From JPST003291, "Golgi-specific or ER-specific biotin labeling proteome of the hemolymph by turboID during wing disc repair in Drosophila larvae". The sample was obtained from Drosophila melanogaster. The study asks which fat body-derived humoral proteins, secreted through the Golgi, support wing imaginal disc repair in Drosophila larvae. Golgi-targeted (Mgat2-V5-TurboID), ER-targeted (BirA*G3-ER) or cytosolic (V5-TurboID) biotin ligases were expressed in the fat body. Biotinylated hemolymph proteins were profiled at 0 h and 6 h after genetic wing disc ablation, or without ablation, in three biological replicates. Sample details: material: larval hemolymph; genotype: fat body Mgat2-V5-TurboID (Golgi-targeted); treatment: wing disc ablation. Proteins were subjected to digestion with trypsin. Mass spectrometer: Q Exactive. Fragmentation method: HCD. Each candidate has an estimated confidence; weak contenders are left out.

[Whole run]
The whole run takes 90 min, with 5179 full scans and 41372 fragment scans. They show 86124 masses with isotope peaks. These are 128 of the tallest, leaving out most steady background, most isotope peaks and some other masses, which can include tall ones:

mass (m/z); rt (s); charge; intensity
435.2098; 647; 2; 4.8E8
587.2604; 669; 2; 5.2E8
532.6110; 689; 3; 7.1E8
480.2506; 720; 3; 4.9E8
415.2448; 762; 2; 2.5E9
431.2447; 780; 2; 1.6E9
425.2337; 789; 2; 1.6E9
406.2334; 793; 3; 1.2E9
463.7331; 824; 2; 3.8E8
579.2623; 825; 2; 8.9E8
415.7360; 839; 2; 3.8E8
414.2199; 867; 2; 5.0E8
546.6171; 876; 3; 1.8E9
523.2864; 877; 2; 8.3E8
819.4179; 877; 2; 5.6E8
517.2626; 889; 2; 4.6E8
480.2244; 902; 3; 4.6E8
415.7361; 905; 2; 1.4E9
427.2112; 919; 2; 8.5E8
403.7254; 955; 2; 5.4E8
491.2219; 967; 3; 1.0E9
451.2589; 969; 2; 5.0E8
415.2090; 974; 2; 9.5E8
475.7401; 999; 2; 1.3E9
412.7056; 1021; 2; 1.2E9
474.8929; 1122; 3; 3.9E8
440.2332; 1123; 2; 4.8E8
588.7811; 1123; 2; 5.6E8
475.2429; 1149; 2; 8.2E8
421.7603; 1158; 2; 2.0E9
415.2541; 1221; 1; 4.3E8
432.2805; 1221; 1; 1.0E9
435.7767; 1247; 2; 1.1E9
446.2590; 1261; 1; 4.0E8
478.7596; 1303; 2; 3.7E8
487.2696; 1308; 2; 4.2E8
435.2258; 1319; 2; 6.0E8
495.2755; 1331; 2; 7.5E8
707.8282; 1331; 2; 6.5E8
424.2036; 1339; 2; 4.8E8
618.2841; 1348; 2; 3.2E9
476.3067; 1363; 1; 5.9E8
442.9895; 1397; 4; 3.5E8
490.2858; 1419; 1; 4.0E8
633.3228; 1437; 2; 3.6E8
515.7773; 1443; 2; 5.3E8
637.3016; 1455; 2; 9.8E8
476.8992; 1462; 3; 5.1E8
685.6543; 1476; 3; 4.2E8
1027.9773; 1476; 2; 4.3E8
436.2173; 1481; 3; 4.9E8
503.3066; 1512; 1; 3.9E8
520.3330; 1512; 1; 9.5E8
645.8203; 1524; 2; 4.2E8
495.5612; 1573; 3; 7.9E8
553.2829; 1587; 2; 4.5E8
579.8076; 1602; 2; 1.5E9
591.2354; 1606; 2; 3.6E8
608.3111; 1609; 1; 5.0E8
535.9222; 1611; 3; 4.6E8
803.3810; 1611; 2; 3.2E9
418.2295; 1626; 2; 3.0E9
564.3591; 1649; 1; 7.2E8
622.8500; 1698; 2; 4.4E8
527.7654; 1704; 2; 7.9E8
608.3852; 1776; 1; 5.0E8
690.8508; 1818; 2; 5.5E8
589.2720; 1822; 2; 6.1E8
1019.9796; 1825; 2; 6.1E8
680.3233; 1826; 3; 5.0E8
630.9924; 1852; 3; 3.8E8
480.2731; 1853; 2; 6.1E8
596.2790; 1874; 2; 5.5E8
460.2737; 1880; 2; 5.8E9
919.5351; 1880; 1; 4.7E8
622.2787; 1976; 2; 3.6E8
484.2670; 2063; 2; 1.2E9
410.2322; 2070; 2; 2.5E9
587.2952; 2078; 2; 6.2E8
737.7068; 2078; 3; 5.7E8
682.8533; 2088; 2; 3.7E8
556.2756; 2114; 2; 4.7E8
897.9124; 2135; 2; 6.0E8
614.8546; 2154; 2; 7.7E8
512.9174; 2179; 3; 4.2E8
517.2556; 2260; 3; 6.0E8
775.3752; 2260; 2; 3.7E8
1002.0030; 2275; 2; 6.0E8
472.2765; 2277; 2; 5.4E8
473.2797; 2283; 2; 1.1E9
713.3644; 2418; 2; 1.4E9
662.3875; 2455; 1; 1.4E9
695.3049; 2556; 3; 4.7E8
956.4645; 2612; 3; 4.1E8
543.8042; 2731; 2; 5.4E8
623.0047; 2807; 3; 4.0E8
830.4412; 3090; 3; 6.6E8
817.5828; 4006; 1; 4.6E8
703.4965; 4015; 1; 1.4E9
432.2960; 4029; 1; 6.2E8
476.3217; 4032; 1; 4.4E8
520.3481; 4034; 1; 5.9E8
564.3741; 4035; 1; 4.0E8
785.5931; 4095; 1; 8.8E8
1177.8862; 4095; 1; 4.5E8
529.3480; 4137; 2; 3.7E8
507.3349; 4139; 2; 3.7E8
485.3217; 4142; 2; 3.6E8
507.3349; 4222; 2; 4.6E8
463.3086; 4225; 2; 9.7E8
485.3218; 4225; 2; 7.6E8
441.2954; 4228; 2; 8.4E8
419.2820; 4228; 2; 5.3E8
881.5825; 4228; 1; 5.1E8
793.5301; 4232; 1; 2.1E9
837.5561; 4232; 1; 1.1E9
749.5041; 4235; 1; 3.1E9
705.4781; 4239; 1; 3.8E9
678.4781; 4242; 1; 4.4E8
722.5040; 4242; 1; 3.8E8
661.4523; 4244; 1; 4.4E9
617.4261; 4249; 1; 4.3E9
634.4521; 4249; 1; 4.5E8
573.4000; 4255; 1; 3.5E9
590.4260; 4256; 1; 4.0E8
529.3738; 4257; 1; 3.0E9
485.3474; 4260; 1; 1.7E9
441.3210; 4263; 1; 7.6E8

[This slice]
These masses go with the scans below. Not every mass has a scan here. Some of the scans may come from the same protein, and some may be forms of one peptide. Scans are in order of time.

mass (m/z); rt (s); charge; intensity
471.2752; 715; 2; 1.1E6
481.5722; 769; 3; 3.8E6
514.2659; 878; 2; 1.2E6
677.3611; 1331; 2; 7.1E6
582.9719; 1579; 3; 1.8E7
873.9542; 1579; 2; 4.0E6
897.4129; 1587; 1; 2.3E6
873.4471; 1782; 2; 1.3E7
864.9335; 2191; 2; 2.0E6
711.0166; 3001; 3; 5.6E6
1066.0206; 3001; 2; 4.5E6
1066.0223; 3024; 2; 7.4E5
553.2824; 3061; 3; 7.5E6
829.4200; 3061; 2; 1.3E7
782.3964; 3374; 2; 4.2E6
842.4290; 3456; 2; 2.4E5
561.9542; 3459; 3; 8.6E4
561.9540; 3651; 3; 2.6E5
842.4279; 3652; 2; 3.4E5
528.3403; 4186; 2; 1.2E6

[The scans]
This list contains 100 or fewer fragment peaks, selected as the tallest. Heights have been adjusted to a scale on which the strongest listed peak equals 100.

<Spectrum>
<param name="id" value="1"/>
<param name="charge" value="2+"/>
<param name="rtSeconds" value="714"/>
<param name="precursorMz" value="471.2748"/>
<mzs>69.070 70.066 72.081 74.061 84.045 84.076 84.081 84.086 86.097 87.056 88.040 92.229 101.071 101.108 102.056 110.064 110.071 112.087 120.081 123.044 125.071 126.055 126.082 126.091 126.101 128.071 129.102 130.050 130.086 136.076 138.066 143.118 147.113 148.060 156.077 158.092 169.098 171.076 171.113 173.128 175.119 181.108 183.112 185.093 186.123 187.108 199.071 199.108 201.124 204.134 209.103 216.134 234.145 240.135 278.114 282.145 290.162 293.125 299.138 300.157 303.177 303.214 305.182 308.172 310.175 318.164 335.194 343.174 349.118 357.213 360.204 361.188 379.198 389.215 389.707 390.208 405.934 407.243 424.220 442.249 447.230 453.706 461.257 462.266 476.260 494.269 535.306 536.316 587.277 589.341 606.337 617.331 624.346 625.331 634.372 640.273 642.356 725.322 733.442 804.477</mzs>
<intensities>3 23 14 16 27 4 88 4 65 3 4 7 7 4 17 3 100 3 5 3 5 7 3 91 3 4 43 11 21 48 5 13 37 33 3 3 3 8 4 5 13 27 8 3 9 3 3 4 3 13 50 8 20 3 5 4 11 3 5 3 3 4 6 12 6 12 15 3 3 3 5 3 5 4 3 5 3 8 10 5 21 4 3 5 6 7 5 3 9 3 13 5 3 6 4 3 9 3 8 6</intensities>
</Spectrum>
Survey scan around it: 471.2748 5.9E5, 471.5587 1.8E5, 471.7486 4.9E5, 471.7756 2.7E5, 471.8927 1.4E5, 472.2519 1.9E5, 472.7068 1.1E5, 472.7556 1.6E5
Fragment ions: y1 +K = 147.11 | y2 +S = 234.15 | y3 +T = 335.19 | y5 +SI = 535.31 | y6 +V = 634.37 | y7 +V = 733.44 | y8 +A = 804.48 | b2 +HA = 209.10 | b3 +V = 308.17 | b4 +V = 407.24 | b5 +S = 494.27 | y1-H2O = 129.10 | y1-NH3 = 130.09 | y2-H2O = 216.13 | y3-NH3 = 318.16 | b3-H2O = 290.16 | b5-H2O = 476.26 | b6-H2O = 589.34 | b8-H2O++ = 389.22 | a2 = 181.11 | precursor-H2O++ = 462.27 | int. AVVS = 357.21 | imm. V = 72.08 | imm. T = 74.06 | imm. K-NH3 = 84.08 | imm. L/I = 86.10 | imm. K = 101.11 | imm. H = 110.07
Peptide candidates:
1) HAVVSITSK, probability 0.99
Protein: Apolipophorins (apolpp, Q9V496)

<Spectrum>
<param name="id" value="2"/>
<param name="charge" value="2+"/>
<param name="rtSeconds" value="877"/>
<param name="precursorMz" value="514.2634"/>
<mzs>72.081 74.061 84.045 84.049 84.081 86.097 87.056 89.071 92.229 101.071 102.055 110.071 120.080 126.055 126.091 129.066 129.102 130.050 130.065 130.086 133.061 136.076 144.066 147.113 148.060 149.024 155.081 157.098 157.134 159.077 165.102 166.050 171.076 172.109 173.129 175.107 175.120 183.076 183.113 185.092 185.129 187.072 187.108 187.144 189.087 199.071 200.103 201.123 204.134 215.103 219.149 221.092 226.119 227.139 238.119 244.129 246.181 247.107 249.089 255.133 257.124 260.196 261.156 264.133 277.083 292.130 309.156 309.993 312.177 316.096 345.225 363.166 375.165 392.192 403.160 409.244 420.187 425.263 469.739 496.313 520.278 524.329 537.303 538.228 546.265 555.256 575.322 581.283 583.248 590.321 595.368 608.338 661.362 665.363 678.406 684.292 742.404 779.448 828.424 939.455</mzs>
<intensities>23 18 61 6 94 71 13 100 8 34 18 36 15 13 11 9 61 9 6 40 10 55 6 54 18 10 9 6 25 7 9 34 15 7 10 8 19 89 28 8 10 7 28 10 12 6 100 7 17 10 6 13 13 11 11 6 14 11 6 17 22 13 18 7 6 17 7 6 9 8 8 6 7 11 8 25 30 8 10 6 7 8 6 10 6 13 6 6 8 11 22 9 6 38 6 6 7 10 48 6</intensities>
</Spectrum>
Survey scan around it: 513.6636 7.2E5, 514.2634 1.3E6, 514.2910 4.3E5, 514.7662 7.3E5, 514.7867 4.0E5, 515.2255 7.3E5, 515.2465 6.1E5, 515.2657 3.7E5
Fragment ions: y1 +K = 147.11 | y2 +V = 246.18 | y3 +Y = 409.24 | y4 +Q = 537.30 | y5 +A = 608.34 | y6 +G = 665.36 | y7 +Y = 828.42 | b2 +AQ = 200.10 | b3 +Y = 363.17 | b4 +G = 420.19 | y1-H2O = 129.10 | y1-NH3 = 130.09 | y4-NH3 = 520.28 | y8-NH3 = 939.46 | b2-NH3 = 183.08 | b4-NH3 = 403.16 | a2 = 172.11 | a4 = 392.19 | int. GAQ = 257.12 | int. YGA = 292.13 | imm. V = 72.08 | imm. Q-NH3 = 84.05 | imm. K-NH3 = 84.08 | imm. Q = 101.07 | imm. Y = 136.08
Peptide candidates:
1) AQYGAQYVK, probability 0.99
Protein: Apolipophorins (apolpp, Q9V496)

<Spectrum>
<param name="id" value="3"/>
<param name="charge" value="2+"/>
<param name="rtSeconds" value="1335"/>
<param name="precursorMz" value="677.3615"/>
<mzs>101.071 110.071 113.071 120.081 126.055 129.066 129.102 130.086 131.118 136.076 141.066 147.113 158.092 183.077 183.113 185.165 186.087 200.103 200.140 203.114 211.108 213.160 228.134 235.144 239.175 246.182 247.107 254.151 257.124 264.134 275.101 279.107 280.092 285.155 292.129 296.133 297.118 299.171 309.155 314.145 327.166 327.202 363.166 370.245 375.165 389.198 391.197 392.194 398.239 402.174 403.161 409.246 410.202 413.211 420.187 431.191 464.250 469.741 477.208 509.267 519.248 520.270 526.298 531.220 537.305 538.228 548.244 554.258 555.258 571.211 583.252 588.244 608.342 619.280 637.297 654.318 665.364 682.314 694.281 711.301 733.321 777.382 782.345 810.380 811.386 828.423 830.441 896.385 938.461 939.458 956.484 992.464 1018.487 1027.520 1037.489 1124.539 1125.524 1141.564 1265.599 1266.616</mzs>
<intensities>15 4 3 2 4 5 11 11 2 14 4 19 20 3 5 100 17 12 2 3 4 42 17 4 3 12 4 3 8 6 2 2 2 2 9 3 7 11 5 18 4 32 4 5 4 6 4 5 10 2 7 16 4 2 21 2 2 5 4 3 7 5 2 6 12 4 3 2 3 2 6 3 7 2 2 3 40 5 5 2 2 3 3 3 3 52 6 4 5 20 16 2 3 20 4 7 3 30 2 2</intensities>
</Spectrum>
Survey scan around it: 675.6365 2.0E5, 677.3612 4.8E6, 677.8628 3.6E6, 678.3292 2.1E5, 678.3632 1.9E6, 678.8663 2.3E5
Relative to scan 2, this peptide measures about 326.20 Da heavier. Recurring here: that scan's y1, y2, y3, y4, y5, y6 and y7. Shifted by that mass: scan 2's b2 to 526.30 (b5 here).
Fragment ions: y1 +K = 147.11 | y2 +V = 246.18 | y3 +Y = 409.25 | y4 +Q = 537.31 | y5 +A = 608.34 | y6 +G = 665.36 | y7 +Y = 828.42 | y8 +Q = 956.48 | y9 +A = 1027.52 | y10 +N = 1141.56 | b2 +VL = 213.16 | b3 +N = 327.20 | b4 +A = 398.24 | b5 +Q = 526.30 | y1-H2O = 129.10 | y1-NH3 = 130.09 | y4-NH3 = 520.27 | y8-NH3 = 939.46 | y10-NH3 = 1124.54 | b5-NH3 = 509.27 | a2 = 185.17 | a4 = 370.25 | int. GA = 129.07 | int. NA-CO = 158.09 | int. NA = 186.09 | int. AQ = 200.10 | int. LN-CO = 200.14 | int. LN = 228.13 | int. GAQ = 257.12 | int. QY-CO = 264.13 | int. QY = 292.13 | int. LNA = 299.17 | int. NAQ = 314.15 | int. AQY = 363.17 | int. QYV = 391.20 | int. AQYG = 420.19 | int. NAQY = 477.21 | imm. Q = 101.07 | imm. Y = 136.08
Peptide candidates:
1) VLNAQYGAQYVK, probability 0.99
Protein: Apolipophorins (apolpp, Q9V496)

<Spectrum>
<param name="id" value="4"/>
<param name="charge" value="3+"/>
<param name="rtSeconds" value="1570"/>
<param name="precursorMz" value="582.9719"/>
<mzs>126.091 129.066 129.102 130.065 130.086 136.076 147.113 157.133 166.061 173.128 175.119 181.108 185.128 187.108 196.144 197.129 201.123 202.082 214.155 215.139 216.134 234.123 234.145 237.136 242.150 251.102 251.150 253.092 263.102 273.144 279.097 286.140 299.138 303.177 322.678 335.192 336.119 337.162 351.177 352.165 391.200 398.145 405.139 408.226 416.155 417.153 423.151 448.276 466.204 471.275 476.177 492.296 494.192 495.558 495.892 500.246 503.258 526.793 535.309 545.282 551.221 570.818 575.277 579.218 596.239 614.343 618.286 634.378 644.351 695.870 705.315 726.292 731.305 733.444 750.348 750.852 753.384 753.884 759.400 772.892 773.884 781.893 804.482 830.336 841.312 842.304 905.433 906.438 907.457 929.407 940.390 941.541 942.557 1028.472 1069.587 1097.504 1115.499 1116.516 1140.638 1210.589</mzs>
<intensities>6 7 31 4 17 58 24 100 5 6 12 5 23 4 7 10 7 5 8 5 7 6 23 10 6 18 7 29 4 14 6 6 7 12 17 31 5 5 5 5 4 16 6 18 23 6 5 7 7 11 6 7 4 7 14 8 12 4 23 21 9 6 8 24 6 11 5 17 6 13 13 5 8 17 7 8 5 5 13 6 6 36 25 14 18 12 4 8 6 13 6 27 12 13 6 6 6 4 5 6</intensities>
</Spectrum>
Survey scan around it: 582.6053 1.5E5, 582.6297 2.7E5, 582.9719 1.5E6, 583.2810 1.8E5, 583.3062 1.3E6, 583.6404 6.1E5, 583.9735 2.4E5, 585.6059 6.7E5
Compared with scan 1, this peptide measures about 805.36 Da heavier. Recurring here: scan 1's y1, y2, y3, y5, y6, y7 and y8.
Fragment ions: y1 +K = 147.11 | y2 +S = 234.15 | y3 +T = 335.19 | y4 +I = 448.28 | y5 +S = 535.31 | y6 +V = 634.38 | y7 +V = 733.44 | y8 +A = 804.48 | y9 +H = 941.54 | y9++ = 471.28 | y11 +AQ = 1140.64 | y11++ = 570.82 | y12++ +S = 614.34 | y13++ +Y = 695.87 | y14++ +D = 753.38 | y15++ +G = 781.89 | b2 +AL = 185.13 | b3 +G = 242.15 | y1-H2O = 129.10 | y1-NH3 = 130.09 | y2-H2O = 216.13 | y10-NH3++ = 526.79 | y15-H2O++ = 772.89 | a2 = 157.13 | a3 = 214.16 | int. SI-CO = 173.13 | int. VS = 187.11 | int. IT-H2O = 197.13 | int. SI = 201.12 | int. IT = 215.14 | int. YS = 251.10 | int. DY = 279.10 | int. LGD = 286.14 | int. GDY = 336.12 | int. AQH = 337.16 | int. GDYS = 423.15 | imm. Y = 136.08 | y14++ isotope = 753.88
Peptide candidates:
1) ALGDYSAQHAVVSITSK, probability 0.99
Protein: Apolipophorins (apolpp, Q9V496)

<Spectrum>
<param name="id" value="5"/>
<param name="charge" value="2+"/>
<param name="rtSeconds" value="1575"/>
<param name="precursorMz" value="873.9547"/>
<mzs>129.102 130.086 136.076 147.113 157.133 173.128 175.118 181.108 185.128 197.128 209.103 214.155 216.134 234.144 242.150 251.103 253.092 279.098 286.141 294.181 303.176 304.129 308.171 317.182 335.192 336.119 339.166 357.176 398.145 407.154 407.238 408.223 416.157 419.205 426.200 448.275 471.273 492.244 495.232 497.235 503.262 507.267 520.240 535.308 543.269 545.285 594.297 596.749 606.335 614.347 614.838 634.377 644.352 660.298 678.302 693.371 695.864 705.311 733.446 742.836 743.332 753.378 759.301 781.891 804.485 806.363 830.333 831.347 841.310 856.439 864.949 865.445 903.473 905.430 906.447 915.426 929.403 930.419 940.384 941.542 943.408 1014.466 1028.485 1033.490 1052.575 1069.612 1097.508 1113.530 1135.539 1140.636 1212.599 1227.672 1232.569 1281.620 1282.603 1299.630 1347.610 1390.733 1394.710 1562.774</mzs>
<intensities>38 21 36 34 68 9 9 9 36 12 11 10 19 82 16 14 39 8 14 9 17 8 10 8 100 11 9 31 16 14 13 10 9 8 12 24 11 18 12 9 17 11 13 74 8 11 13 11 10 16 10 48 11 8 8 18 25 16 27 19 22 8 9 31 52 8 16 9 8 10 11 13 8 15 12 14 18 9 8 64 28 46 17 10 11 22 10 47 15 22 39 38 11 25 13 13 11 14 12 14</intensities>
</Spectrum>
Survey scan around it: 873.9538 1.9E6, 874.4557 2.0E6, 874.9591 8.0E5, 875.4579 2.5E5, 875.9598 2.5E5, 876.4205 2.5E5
Same neutral mass as scan 4, in a different charge state and at about the same time. The peaks in common include scan 4's y7, y8, y9, y9++, y11, y13++, y14++ and y15++.
Fragment ions: y1 +K = 147.11 | y2 +S = 234.14 | y3 +T = 335.19 | y4 +I = 448.28 | y5 +S = 535.31 | y6 +V = 634.38 | y7 +V = 733.45 | y8 +A = 804.49 | y9 +H = 941.54 | y9++ = 471.27 | y11 +AQ = 1140.64 | y12 +S = 1227.67 | y13 +Y = 1390.73 | y13++ = 695.86 | y14++ +D = 753.38 | y15 +G = 1562.77 | y15++ = 781.89 | b2 +AL = 185.13 | b3 +G = 242.15 | b4 +D = 357.18 | b5 +Y = 520.24 | b7 +SA = 678.30 | b8 +Q = 806.36 | b10 +HA = 1014.47 | b11 +V = 1113.53 | b12 +V = 1212.60 | b13 +S = 1299.63 | y1-H2O = 129.10 | y1-NH3 = 130.09 | y2-H2O = 216.13 | y3-H2O = 317.18 | y10-NH3 = 1052.58 | b4-H2O = 339.17 | b7-H2O = 660.30 | b13-H2O = 1281.62 | b13-NH3 = 1282.60 | b14-H2O = 1394.71 | a2 = 157.13 | a3 = 214.16 | a5 = 492.24 | precursor-H2O++ = 864.95 | precursor-NH3++ = 865.45 | int. HA-CO = 181.11 | int. HA = 209.10 | int. YS = 251.10 | int. DY = 279.10 | int. LGD = 286.14 | int. HAV = 308.17 | int. GDY = 336.12 | int. HAVV = 407.24 | imm. Y = 136.08
Peptide candidates:
1) ALGDYSAQHAVVSITSK, probability 0.99
Protein: Apolipophorins (apolpp, Q9V496)

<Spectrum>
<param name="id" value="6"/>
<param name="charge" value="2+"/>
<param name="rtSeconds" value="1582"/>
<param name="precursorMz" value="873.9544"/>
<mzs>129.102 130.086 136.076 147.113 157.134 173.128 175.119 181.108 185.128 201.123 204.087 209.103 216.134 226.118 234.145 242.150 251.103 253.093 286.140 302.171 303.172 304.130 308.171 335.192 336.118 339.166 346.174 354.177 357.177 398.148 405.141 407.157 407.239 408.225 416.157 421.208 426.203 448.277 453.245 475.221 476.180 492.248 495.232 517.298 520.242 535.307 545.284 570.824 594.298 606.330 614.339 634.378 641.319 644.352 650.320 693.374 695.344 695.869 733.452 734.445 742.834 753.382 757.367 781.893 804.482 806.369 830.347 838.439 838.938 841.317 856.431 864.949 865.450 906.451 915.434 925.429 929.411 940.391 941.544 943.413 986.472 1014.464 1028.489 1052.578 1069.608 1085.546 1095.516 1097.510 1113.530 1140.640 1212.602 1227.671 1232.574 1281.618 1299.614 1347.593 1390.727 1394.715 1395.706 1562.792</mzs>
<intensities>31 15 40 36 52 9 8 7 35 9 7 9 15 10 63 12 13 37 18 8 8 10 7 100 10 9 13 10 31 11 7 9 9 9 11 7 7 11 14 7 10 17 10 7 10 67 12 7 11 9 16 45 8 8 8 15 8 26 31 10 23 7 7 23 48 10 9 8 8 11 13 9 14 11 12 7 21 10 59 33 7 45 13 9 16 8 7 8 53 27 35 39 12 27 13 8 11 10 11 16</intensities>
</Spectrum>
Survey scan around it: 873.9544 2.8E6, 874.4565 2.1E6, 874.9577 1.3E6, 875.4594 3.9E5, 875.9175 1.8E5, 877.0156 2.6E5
The same neutral mass as scan 4, at another charge and at about the same time. The peaks in common include that scan's y8, y9, y11, y11++, y12++, y13++, y14++ and y15++.
Fragment ions: y1 +K = 147.11 | y2 +S = 234.15 | y3 +T = 335.19 | y4 +I = 448.28 | y5 +S = 535.31 | y6 +V = 634.38 | y7 +V = 733.45 | y8 +A = 804.48 | y9 +H = 941.54 | y10 +Q = 1069.61 | y11 +A = 1140.64 | y11++ = 570.82 | y12 +S = 1227.67 | y12++ = 614.34 | y13 +Y = 1390.73 | y13++ = 695.87 | y14++ +D = 753.38 | y15 +G = 1562.79 | y15++ = 781.89 | y16++ +L = 838.44 | b2 +AL = 185.13 | b3 +G = 242.15 | b4 +D = 357.18 | b5 +Y = 520.24 | b8 +SAQ = 806.37 | b10 +HA = 1014.46 | b11 +V = 1113.53 | b12 +V = 1212.60 | b13++ +S = 650.32 | y1-H2O = 129.10 | y1-NH3 = 130.09 | y2-H2O = 216.13 | y5-H2O = 517.30 | y10-NH3 = 1052.58 | b4-H2O = 339.17 | b11-H2O = 1095.52 | b13-H2O = 1281.62 | b13-H2O++ = 641.32 | b14-H2O = 1394.72 | a2 = 157.13 | a5 = 492.25 | a10 = 986.47 | precursor-H2O++ = 864.95 | precursor-NH3++ = 865.45 | int. SI-CO = 173.13 | int. HA-CO = 181.11 | int. SI = 201.12 | int. HA = 209.10 | int. YS = 251.10 | int. LGD = 286.14 | int. SIT = 302.17 | int. HAV = 308.17 | int. GDY = 336.12 | int. HAVV = 407.24 | imm. Y = 136.08 | y16++ isotope = 838.94 | b14-H2O isotope = 1395.71
Peptide candidates:
1) ALGDYSAQHAVVSITSK, probability 0.99
Protein: Apolipophorins (apolpp, Q9V496)

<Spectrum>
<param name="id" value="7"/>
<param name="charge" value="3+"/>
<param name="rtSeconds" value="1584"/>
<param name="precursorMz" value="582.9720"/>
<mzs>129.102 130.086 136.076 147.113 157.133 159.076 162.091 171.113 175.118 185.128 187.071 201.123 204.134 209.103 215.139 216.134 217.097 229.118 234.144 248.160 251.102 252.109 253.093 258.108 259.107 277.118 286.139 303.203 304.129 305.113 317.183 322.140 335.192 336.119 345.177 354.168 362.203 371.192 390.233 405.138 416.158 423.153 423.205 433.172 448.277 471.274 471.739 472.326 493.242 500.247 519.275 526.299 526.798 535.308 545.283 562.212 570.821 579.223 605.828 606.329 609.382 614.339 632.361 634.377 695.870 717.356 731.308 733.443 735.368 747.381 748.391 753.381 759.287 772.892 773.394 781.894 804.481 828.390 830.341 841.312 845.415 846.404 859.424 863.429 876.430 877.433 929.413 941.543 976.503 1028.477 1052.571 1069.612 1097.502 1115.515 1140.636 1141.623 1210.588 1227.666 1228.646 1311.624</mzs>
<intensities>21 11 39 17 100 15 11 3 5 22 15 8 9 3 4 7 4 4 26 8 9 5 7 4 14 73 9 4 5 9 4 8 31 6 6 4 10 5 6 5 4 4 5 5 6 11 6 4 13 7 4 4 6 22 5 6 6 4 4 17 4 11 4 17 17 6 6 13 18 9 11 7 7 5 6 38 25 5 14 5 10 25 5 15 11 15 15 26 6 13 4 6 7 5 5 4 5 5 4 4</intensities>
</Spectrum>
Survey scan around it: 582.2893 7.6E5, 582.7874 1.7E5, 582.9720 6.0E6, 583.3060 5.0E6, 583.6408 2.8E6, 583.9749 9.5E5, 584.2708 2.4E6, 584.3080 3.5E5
The same neutral mass as scan 6, at another charge and at about the same time. Recurring here: scan 6's y9, y11, y11++, y12, y12++, y13++, y14++ and y15++.
Fragment ions: y1 +K = 147.11 | y2 +S = 234.14 | y3 +T = 335.19 | y4 +I = 448.28 | y5 +S = 535.31 | y6 +V = 634.38 | y7 +V = 733.44 | y8 +A = 804.48 | y9 +H = 941.54 | y9++ = 471.27 | y11 +AQ = 1140.64 | y11++ = 570.82 | y12 +S = 1227.67 | y12++ = 614.34 | y13++ +Y = 695.87 | y14++ +D = 753.38 | y15++ +G = 781.89 | b2 +AL = 185.13 | y1-H2O = 129.10 | y1-NH3 = 130.09 | y2-H2O = 216.13 | y3-H2O = 317.18 | y10-NH3 = 1052.57 | y10-H2O++ = 526.30 | y12-NH3++ = 605.83 | y15-H2O++ = 772.89 | a2 = 157.13 | int. SA = 159.08 | int. LG = 171.11 | int. SI = 201.12 | int. HA = 209.10 | int. IT = 215.14 | int. YS = 251.10 | int. LGD = 286.14 | int. YSA-H2O = 304.13 | int. YSA = 322.14 | int. GDY = 336.12 | int. GDYS = 423.15 | imm. Y = 136.08 | y15-H2O++ isotope = 773.39
Peptide candidates:
1) ALGDYSAQHAVVSITSK, probability 0.99
Protein: Apolipophorins (apolpp, Q9V496)

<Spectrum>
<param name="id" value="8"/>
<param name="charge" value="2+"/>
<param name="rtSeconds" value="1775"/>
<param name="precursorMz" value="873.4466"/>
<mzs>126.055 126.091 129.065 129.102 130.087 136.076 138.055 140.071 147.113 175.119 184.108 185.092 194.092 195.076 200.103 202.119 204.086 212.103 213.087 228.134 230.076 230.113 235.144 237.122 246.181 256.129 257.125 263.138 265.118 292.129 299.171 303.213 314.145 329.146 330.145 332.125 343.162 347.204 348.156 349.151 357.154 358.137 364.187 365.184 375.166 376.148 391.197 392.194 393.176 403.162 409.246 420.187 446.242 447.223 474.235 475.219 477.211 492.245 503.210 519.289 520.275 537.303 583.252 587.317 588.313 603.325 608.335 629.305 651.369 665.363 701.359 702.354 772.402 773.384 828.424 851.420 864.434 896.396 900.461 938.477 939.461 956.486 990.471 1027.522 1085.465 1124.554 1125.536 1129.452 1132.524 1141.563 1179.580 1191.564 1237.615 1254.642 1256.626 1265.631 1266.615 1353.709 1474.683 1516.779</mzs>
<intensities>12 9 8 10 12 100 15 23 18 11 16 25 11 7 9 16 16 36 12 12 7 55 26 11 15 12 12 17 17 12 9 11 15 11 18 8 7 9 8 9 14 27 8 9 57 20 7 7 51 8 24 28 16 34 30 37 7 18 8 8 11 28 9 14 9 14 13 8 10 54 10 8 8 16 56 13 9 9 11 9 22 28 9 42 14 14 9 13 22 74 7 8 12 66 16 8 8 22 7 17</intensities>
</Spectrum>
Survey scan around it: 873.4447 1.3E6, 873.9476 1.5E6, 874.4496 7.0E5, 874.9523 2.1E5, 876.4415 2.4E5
Relative to scan 3, the neutral mass is about 392.17 Da heavier. The peaks in common include that scan's y3, y4, y5, y6, y7, y8, y9 and y10.
Fragment ions: y1 +K = 147.11 | y2 +V = 246.18 | y3 +Y = 409.25 | y4 +Q = 537.30 | y5 +A = 608.34 | y6 +G = 665.36 | y7 +Y = 828.42 | y8 +Q = 956.49 | y9 +A = 1027.52 | y10 +N = 1141.56 | y11 +L = 1254.64 | y12 +V = 1353.71 | y13 +Y = 1516.78 | b2 +QT = 230.11 | b3 +Y = 393.18 | b4 +V = 492.25 | y1-H2O = 129.10 | y1-NH3 = 130.09 | y4-H2O = 519.29 | y4-NH3 = 520.28 | y8-NH3 = 939.46 | y11-NH3 = 1237.62 | b2-H2O = 212.10 | b2-NH3 = 213.09 | b3-H2O = 375.17 | b3-NH3 = 376.15 | b4-H2O = 474.24 | b4-NH3 = 475.22 | b5-H2O = 587.32 | b6-H2O = 701.36 | b6-NH3 = 702.35 | b7-H2O = 772.40 | b7-NH3 = 773.38 | b8-H2O = 900.46 | b11-H2O = 1191.56 | a2 = 202.12 | a3 = 365.18 | precursor-H2O++ = 864.43 | int. GA = 129.07 | int. AQ = 200.10 | int. LN = 228.13 | int. YV-CO = 235.14 | int. TY-CO = 237.12 | int. GAQ = 257.13 | int. YV = 263.14 | int. TY = 265.12 | int. QY = 292.13 | int. LNA = 299.17 | int. NAQ = 314.15 | int. QYG = 349.15 | int. TYV = 364.19 | int. QYV = 391.20 | int. AQYG = 420.19 | int. NAQY = 477.21 | imm. Y = 136.08
Peptide candidates:
1) QTYVLNAQYGAQYVK, probability 0.99
Protein: Apolipophorins (apolpp, Q9V496)

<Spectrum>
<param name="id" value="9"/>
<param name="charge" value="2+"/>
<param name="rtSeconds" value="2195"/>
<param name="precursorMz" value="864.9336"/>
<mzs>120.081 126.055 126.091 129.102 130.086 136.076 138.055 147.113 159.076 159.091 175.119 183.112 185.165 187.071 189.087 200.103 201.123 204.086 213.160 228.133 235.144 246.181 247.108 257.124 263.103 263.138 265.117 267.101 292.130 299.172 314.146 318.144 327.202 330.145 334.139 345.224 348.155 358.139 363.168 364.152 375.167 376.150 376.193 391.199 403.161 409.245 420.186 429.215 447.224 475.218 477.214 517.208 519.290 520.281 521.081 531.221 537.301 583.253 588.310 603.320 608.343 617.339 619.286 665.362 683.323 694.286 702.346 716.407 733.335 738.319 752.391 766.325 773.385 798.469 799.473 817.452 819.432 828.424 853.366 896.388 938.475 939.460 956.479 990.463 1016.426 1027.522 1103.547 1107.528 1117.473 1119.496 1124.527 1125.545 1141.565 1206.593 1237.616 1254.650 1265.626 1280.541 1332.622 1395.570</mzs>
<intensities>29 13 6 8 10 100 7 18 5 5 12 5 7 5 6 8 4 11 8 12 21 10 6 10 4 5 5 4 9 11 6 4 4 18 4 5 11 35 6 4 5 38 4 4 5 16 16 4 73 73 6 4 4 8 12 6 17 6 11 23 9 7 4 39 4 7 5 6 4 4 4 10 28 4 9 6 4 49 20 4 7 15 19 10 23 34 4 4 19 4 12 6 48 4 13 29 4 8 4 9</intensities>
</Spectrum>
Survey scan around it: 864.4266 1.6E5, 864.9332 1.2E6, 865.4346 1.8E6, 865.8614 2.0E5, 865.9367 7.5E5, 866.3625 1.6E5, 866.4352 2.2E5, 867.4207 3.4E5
Against scan 8, this peptide measures about 17.03 Da lighter. The peaks in common include that scan's y4, y5, y6, y7, y8, y9, y10 and y11. Moved by the same mass: scan 8's b3 to 376.15, b4 to 475.22.
Fragment ions: y1 +K = 147.11 | y2 +V = 246.18 | y3 +Y = 409.25 | y4 +Q = 537.30 | y5 +A = 608.34 | y6 +G = 665.36 | y7 +Y = 828.42 | y8 +Q = 956.48 | y9 +A = 1027.52 | y10 +N = 1141.57 | y11 +L = 1254.65 | b3 +(pyro)-QTY = 376.15 | b4 +V = 475.22 | b5 +L = 588.31 | b6 +N = 702.35 | b7 +A = 773.39 | y1-H2O = 129.10 | y1-NH3 = 130.09 | y4-H2O = 519.29 | y4-NH3 = 520.28 | y8-NH3 = 939.46 | y10-NH3 = 1124.53 | y11-NH3 = 1237.62 | b3-H2O = 358.14 | a3 = 348.16 | a4 = 447.22 | int. VL-CO = 185.17 | int. AQ = 200.10 | int. VL = 213.16 | int. LN = 228.13 | int. YV-CO = 235.14 | int. TY-H2O = 247.11 | int. GAQ = 257.12 | int. YV = 263.14 | int. TY = 265.12 | int. QY = 292.13 | int. LNA = 299.17 | int. NAQ = 314.15 | int. VLN = 327.20 | int. AQY = 363.17 | int. QYV = 391.20 | int. AQYG = 420.19 | imm. Y = 136.08
Peptide candidates:
1) (pyro)-QTYVLNAQYGAQYVK, probability 0.99
Protein: Apolipophorins (apolpp, Q9V496)

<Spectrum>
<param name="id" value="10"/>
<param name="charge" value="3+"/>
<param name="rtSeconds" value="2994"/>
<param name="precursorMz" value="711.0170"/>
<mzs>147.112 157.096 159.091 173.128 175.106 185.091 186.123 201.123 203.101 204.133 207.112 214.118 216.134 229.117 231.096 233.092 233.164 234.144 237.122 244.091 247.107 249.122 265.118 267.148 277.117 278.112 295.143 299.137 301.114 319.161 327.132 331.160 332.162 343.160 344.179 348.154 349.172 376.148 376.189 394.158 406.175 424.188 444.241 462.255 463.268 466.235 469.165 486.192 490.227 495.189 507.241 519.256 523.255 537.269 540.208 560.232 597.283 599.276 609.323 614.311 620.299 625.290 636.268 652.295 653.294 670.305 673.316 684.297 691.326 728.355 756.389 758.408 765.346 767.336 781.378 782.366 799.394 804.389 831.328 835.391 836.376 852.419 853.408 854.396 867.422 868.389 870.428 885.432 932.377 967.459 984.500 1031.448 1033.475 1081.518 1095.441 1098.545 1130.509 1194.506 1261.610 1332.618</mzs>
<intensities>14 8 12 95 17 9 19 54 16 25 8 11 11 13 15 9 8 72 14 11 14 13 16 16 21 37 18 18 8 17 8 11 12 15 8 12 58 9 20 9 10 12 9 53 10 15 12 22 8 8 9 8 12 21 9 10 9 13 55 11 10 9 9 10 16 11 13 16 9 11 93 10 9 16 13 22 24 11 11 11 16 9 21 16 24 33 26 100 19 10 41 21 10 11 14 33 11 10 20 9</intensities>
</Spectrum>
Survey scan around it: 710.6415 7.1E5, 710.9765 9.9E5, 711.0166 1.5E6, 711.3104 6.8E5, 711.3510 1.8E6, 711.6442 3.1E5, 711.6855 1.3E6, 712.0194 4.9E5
Fragment ions: y1 +K = 147.11 | y2 +S = 234.14 | y3 +D = 349.17 | y4 +L = 462.26 | y5 +F = 609.32 | y6 +F = 756.39 | y7 +E = 885.43 | y8 +V = 984.50 | y9 +N = 1098.55 | y10 +Y = 1261.61 | b2 +SL = 201.12 | b6 = 614.31 | b7 +N = 728.36 | b8 +A = 799.39 | b9 +A = 870.43 | y2-H2O = 216.13 | y3-H2O = 331.16 | y4-H2O = 444.24 | y7-H2O = 867.42 | y9-NH3 = 1081.52 | b6-NH3 = 597.28 | b8-H2O = 781.38 | b8-NH3 = 782.37 | b9-H2O = 852.42 | b9-NH3 = 853.41 | b11-NH3 = 1130.51 | a2 = 173.13 | int. NV-CO = 186.12 | int. NV = 214.12 | int. VE = 229.12 | int. NE = 244.09 | int. EF-CO = 249.12 | int. FF-CO = 267.15 | int. EF = 277.12 | int. YN = 278.11 | int. FF = 295.14 | int. GNE = 301.11 | int. NVE = 343.16 | int. EFF-H2O = 406.18 | int. EFF = 424.19 | int. NVEF = 490.23 | int. VEFF = 523.26
Peptide candidates:
1) SLIGNENAAYNVEFFLDSK, probability 0.99
Protein: Apolipophorins (apolpp, Q9V496)
Probably co-isolated: TTYTELYYYTM(ox)M(ox)AFDGK/3 at m/z 710.64, with b2 = 203.10 | y2 = 204.13 | y3 = 319.16 | y5 = 537.27 | y6 = 684.30 | y8 = 932.38 | y9 = 1095.44

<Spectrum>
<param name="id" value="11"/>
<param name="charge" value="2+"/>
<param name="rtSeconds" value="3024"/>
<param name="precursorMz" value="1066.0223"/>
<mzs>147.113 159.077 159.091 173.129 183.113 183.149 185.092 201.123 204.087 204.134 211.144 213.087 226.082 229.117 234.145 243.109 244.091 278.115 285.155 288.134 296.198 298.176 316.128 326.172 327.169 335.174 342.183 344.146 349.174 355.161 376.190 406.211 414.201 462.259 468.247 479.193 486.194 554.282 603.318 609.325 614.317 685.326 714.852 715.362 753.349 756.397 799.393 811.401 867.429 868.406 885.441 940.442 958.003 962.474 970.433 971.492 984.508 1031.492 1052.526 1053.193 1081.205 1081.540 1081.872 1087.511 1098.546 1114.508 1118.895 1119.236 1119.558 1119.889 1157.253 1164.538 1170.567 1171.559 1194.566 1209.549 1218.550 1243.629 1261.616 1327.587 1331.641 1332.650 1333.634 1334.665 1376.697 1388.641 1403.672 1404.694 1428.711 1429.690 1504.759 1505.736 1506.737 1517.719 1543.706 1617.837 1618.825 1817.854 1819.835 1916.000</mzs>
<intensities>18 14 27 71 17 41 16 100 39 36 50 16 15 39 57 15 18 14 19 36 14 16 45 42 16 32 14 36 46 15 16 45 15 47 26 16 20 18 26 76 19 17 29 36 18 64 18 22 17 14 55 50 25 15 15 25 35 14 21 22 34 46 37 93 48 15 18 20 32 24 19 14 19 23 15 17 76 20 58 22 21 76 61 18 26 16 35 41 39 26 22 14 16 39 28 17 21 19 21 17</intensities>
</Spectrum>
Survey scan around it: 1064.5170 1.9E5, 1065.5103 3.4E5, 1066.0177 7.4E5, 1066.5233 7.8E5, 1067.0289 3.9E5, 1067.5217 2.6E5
The same neutral mass as scan 10, in a different charge state and at about the same time. Shared peaks include that scan's y3, y4, y5, y6, y7, y8, y9 and y10.
Fragment ions: y1 +K = 147.11 | y2 +S = 234.15 | y3 +D = 349.17 | y4 +L = 462.26 | y5 +F = 609.33 | y6 +F = 756.40 | y7 +E = 885.44 | y8 +V = 984.51 | y9 +N = 1098.55 | y10 +Y = 1261.62 | y11 +A = 1332.65 | y12 +A = 1403.67 | y13 +N = 1517.72 | y16 +GNE = 1817.85 | b2 +SL = 201.12 | b6 = 614.32 | b8 +NA = 799.39 | y7-H2O = 867.43 | y7-NH3 = 868.41 | y9-NH3 = 1081.54 | b2-H2O = 183.11 | b3-H2O = 296.20 | b5-NH3 = 468.25 | a2 = 173.13 | int. IGN = 285.16 | int. VEF = 376.19 | int. IGNE = 414.20
Peptide candidates:
1) SLIGNENAAYNVEFFLDSK, probability 0.99
Protein: Apolipophorins (apolpp, Q9V496)

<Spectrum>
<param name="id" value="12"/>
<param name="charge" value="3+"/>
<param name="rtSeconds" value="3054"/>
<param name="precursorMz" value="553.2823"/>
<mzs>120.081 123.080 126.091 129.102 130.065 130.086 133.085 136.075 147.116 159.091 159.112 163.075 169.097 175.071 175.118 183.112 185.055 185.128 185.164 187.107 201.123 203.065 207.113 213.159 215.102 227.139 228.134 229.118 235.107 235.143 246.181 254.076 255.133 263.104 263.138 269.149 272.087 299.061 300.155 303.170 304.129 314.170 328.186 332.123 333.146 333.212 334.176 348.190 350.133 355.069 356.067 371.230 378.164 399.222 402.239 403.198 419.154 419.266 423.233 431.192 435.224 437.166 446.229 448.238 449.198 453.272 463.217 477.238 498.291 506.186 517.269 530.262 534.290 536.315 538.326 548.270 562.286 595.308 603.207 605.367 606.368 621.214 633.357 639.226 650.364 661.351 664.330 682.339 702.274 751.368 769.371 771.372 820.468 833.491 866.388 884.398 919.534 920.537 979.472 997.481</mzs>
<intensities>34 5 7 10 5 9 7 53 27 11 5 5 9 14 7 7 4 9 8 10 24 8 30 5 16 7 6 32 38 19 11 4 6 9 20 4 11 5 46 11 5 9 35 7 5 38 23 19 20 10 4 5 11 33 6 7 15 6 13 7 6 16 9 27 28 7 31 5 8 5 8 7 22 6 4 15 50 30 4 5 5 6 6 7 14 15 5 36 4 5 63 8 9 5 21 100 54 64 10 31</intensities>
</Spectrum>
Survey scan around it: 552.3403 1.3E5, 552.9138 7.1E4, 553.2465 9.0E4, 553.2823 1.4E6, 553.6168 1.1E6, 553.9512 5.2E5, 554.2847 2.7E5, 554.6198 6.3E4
Fragment ions: y2 +VK = 246.18 | y3 +S = 333.21 | y4 +D = 448.24 | y5 +F = 595.31 | y6 +S = 682.34 | y7 +S = 769.37 | y8 +D = 884.40 | y9 +I = 997.48 | b2 +VD = 215.10 | b3 +I = 328.19 | b4 +A = 399.22 | b5 +Y = 562.29 | b6 +V = 661.35 | y1-H2O = 129.10 | y1-NH3 = 130.09 | y6-H2O = 664.33 | y8-H2O = 866.39 | y9-H2O = 979.47 | y14-NH3++ = 771.37 | a2 = 187.11 | a4 = 371.23 | a5 = 534.29 | a6 = 633.36 | int. SS = 175.07 | int. DS-H2O = 185.06 | int. IA = 185.13 | int. VI-CO = 185.16 | int. DI-CO = 201.12 | int. DS = 203.07 | int. AY-CO = 207.11 | int. VI = 213.16 | int. DI = 229.12 | int. AY = 235.11 | int. YV-CO = 235.14 | int. FD = 263.10 | int. YV = 263.14 | int. DIA = 300.16 | int. SFD-H2O = 332.12 | int. AYV = 334.18 | int. IAY = 348.19 | int. SFD = 350.13 | int. DSSF = 437.17 | int. DIAY = 463.22 | imm. F = 120.08 | imm. Y = 136.08
Peptide candidates:
1) VDIAYVIDSSFDSVK, probability 0.99
Protein: Apolipophorins (apolpp, Q9V496)

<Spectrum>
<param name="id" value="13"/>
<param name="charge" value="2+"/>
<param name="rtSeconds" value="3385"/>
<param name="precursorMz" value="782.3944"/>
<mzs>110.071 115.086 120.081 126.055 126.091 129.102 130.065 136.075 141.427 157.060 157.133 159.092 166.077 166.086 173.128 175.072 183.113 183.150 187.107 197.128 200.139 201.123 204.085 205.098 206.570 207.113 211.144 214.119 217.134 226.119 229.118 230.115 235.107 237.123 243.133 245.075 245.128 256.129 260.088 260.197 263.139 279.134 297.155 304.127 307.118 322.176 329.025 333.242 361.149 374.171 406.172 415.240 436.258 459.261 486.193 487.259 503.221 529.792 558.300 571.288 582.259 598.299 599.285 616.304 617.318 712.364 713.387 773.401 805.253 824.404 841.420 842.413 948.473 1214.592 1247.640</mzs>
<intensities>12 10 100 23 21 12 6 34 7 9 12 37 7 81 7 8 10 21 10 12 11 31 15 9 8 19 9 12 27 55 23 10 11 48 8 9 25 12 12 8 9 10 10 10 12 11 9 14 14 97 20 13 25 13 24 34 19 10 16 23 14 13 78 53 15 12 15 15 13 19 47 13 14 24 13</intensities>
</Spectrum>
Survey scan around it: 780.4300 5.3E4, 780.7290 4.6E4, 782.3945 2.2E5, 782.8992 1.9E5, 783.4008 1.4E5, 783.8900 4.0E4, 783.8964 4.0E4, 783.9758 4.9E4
Fragment ions: y1 +F = 166.09 | y2 +A = 237.12 | y8 = 948.47 | b2 +AY = 235.11 | b4 +GN = 406.17 | b5 +P = 503.22 | b6 +L = 616.30 | b8 +PQ = 841.42 | b11 +PFE = 1214.59 | b5-NH3 = 486.19 | b6-H2O = 598.30 | b6-NH3 = 599.29 | b8-NH3 = 824.40 | a2 = 207.11 | precursor-H2O++ = 773.40 | int. PFE = 374.17 | int. PLPQ = 436.26 | int. PQPFEI = 712.36 | imm. F = 120.08 | imm. Y = 136.08
Peptide candidates:
1) AYGNPLPQPFEIAF, probability 0.99
Protein: Apolipophorins (apolpp, Q9V496)

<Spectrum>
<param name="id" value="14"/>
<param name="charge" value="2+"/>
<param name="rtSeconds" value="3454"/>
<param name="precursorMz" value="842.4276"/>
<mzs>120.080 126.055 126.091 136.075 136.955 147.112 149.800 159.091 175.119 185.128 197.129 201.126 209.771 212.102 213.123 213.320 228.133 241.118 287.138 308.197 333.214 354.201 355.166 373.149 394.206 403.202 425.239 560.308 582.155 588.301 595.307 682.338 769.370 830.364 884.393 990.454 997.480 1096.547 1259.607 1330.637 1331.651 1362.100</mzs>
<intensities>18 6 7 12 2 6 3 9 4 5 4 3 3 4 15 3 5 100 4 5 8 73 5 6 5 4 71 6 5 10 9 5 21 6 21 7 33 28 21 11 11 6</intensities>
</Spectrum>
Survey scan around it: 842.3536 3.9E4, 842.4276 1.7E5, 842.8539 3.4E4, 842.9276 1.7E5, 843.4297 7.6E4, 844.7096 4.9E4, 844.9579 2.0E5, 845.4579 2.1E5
Relative to scan 12, the neutral mass is about 26.02 Da heavier. Shared peaks include that scan's y3, y5, y6, y7, y8 and y9. Moved by the same mass: scan 12's b2 to 241.12, b3 to 354.20, b4 to 425.24, b5 to 588.30.
Fragment ions: y1 +K = 147.11 | y3 +SV = 333.21 | y5 +FD = 595.31 | y6 +S = 682.34 | y7 +S = 769.37 | y8 +D = 884.39 | y9 +I = 997.48 | y10 +V = 1096.55 | y11 +Y = 1259.61 | y12 +A = 1330.64 | b1 +(+26)-V = 126.09 | b2 +D = 241.12 | b3 +I = 354.20 | b4 +A = 425.24 | b5 +Y = 588.30 | a2 = 213.12 | a5 = 560.31 | int. IA = 185.13 | imm. F = 120.08 | imm. Y = 136.08 | y12 isotope = 1331.65
Peptide candidates:
1) (+26)-VDIAYVIDSSFDSVK, probability 0.90
Protein: Apolipophorins (apolpp, Q9V496)

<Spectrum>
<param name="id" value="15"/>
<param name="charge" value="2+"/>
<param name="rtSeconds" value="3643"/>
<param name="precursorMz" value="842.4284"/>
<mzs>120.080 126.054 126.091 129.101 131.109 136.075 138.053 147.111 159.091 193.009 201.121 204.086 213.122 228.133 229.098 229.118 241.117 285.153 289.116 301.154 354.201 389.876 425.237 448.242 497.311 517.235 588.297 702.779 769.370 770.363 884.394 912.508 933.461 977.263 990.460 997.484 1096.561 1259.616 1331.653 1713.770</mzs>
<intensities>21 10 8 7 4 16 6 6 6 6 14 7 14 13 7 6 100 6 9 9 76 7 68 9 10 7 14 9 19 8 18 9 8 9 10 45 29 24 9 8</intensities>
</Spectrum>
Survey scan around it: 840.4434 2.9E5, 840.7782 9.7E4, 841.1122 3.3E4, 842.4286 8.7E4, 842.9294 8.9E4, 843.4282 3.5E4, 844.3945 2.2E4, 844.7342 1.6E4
The same precursor as scan 14, but 3 min later. Recurring here: scan 14's b4, b5, y1, y7, y8, y9, y10 and y11.
Fragment ions: y1 +K = 147.11 | y4 +DSV = 448.24 | y7 +SSF = 769.37 | y8 +D = 884.39 | y9 +I = 997.48 | y10 +V = 1096.56 | y11 +Y = 1259.62 | b1 +(+26)-V = 126.09 | b2 +D = 241.12 | b3 +I = 354.20 | b4 +A = 425.24 | b5 +Y = 588.30 | y1-H2O = 129.10 | a2 = 213.12 | int. DI-CO = 201.12 | int. DI = 229.12 | imm. F = 120.08 | imm. Y = 136.08
Peptide candidates:
1) (+26)-VDIAYVIDSSFDSVK, probability 0.90
Protein: Apolipophorins (apolpp, Q9V496)

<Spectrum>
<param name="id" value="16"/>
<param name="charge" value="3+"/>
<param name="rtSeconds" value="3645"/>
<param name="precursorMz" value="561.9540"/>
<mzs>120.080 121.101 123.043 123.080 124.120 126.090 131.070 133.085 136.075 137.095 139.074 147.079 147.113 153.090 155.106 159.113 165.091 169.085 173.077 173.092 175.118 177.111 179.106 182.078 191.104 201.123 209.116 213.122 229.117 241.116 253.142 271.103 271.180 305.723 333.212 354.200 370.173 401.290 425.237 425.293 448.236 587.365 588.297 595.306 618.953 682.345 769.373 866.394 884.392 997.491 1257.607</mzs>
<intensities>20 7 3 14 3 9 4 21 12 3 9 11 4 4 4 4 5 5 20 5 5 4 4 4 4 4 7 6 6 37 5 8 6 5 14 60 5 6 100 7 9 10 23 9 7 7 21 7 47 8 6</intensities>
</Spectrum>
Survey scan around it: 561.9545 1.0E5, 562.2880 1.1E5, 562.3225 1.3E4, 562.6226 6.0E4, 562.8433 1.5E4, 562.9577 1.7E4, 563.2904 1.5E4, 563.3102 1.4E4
Same neutral mass as scan 14, at another charge, but 3 min later. The peaks in common include that scan's b5, y1, y3, y5, y6, y7, y8 and y9.
Fragment ions: y1 +K = 147.11 | y3 +SV = 333.21 | y4 +D = 448.24 | y5 +F = 595.31 | y6 +S = 682.35 | y7 +S = 769.37 | y8 +D = 884.39 | y9 +I = 997.49 | b1 +(+26)-V = 126.09 | b2 +D = 241.12 | b3 +I = 354.20 | b4 +A = 425.24 | b5 +Y = 588.30 | y8-H2O = 866.39 | a2 = 213.12 | int. DI-CO = 201.12 | int. DI = 229.12 | imm. F = 120.08 | imm. Y = 136.08
Peptide candidates:
1) (+26)-VDIAYVIDSSFDSVK, probability 0.90
Protein: Apolipophorins (apolpp, Q9V496)

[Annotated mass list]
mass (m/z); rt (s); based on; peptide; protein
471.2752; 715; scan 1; HAVVSITSK; apolpp
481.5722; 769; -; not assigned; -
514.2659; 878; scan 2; AQYGAQYVK; apolpp
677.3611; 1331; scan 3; VLNAQYGAQYVK; apolpp
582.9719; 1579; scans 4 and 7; ALGDYSAQHAVVSITSK; apolpp
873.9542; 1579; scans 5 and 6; ALGDYSAQHAVVSITSK; apolpp
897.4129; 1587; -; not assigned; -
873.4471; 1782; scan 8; QTYVLNAQYGAQYVK; apolpp
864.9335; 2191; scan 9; (pyro)-QTYVLNAQYGAQYVK; apolpp
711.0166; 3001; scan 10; SLIGNENAAYNVEFFLDSK; apolpp
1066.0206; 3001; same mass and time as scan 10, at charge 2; SLIGNENAAYNVEFFLDSK; apolpp
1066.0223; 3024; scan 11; SLIGNENAAYNVEFFLDSK; apolpp
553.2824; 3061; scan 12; VDIAYVIDSSFDSVK; apolpp
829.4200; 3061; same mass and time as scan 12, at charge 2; VDIAYVIDSSFDSVK; apolpp
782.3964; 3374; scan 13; AYGNPLPQPFEIAF; apolpp
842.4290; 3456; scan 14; (+26)-VDIAYVIDSSFDSVK; apolpp
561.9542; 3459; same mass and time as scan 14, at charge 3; (+26)-VDIAYVIDSSFDSVK; apolpp
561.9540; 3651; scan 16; (+26)-VDIAYVIDSSFDSVK; apolpp
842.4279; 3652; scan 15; (+26)-VDIAYVIDSSFDSVK; apolpp
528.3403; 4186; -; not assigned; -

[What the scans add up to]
- Scans 1, 2, 3, 4, 5, 6, 7, 8, 9, 10, 11, 12, 13, 14, 15 and 16: 8 peptides of Apolipophorins (apolpp, Q9V496). These scans cover residues 1634-1664, 1712-1730, 1788-1802 and 1814-1828 of its 3351 residues.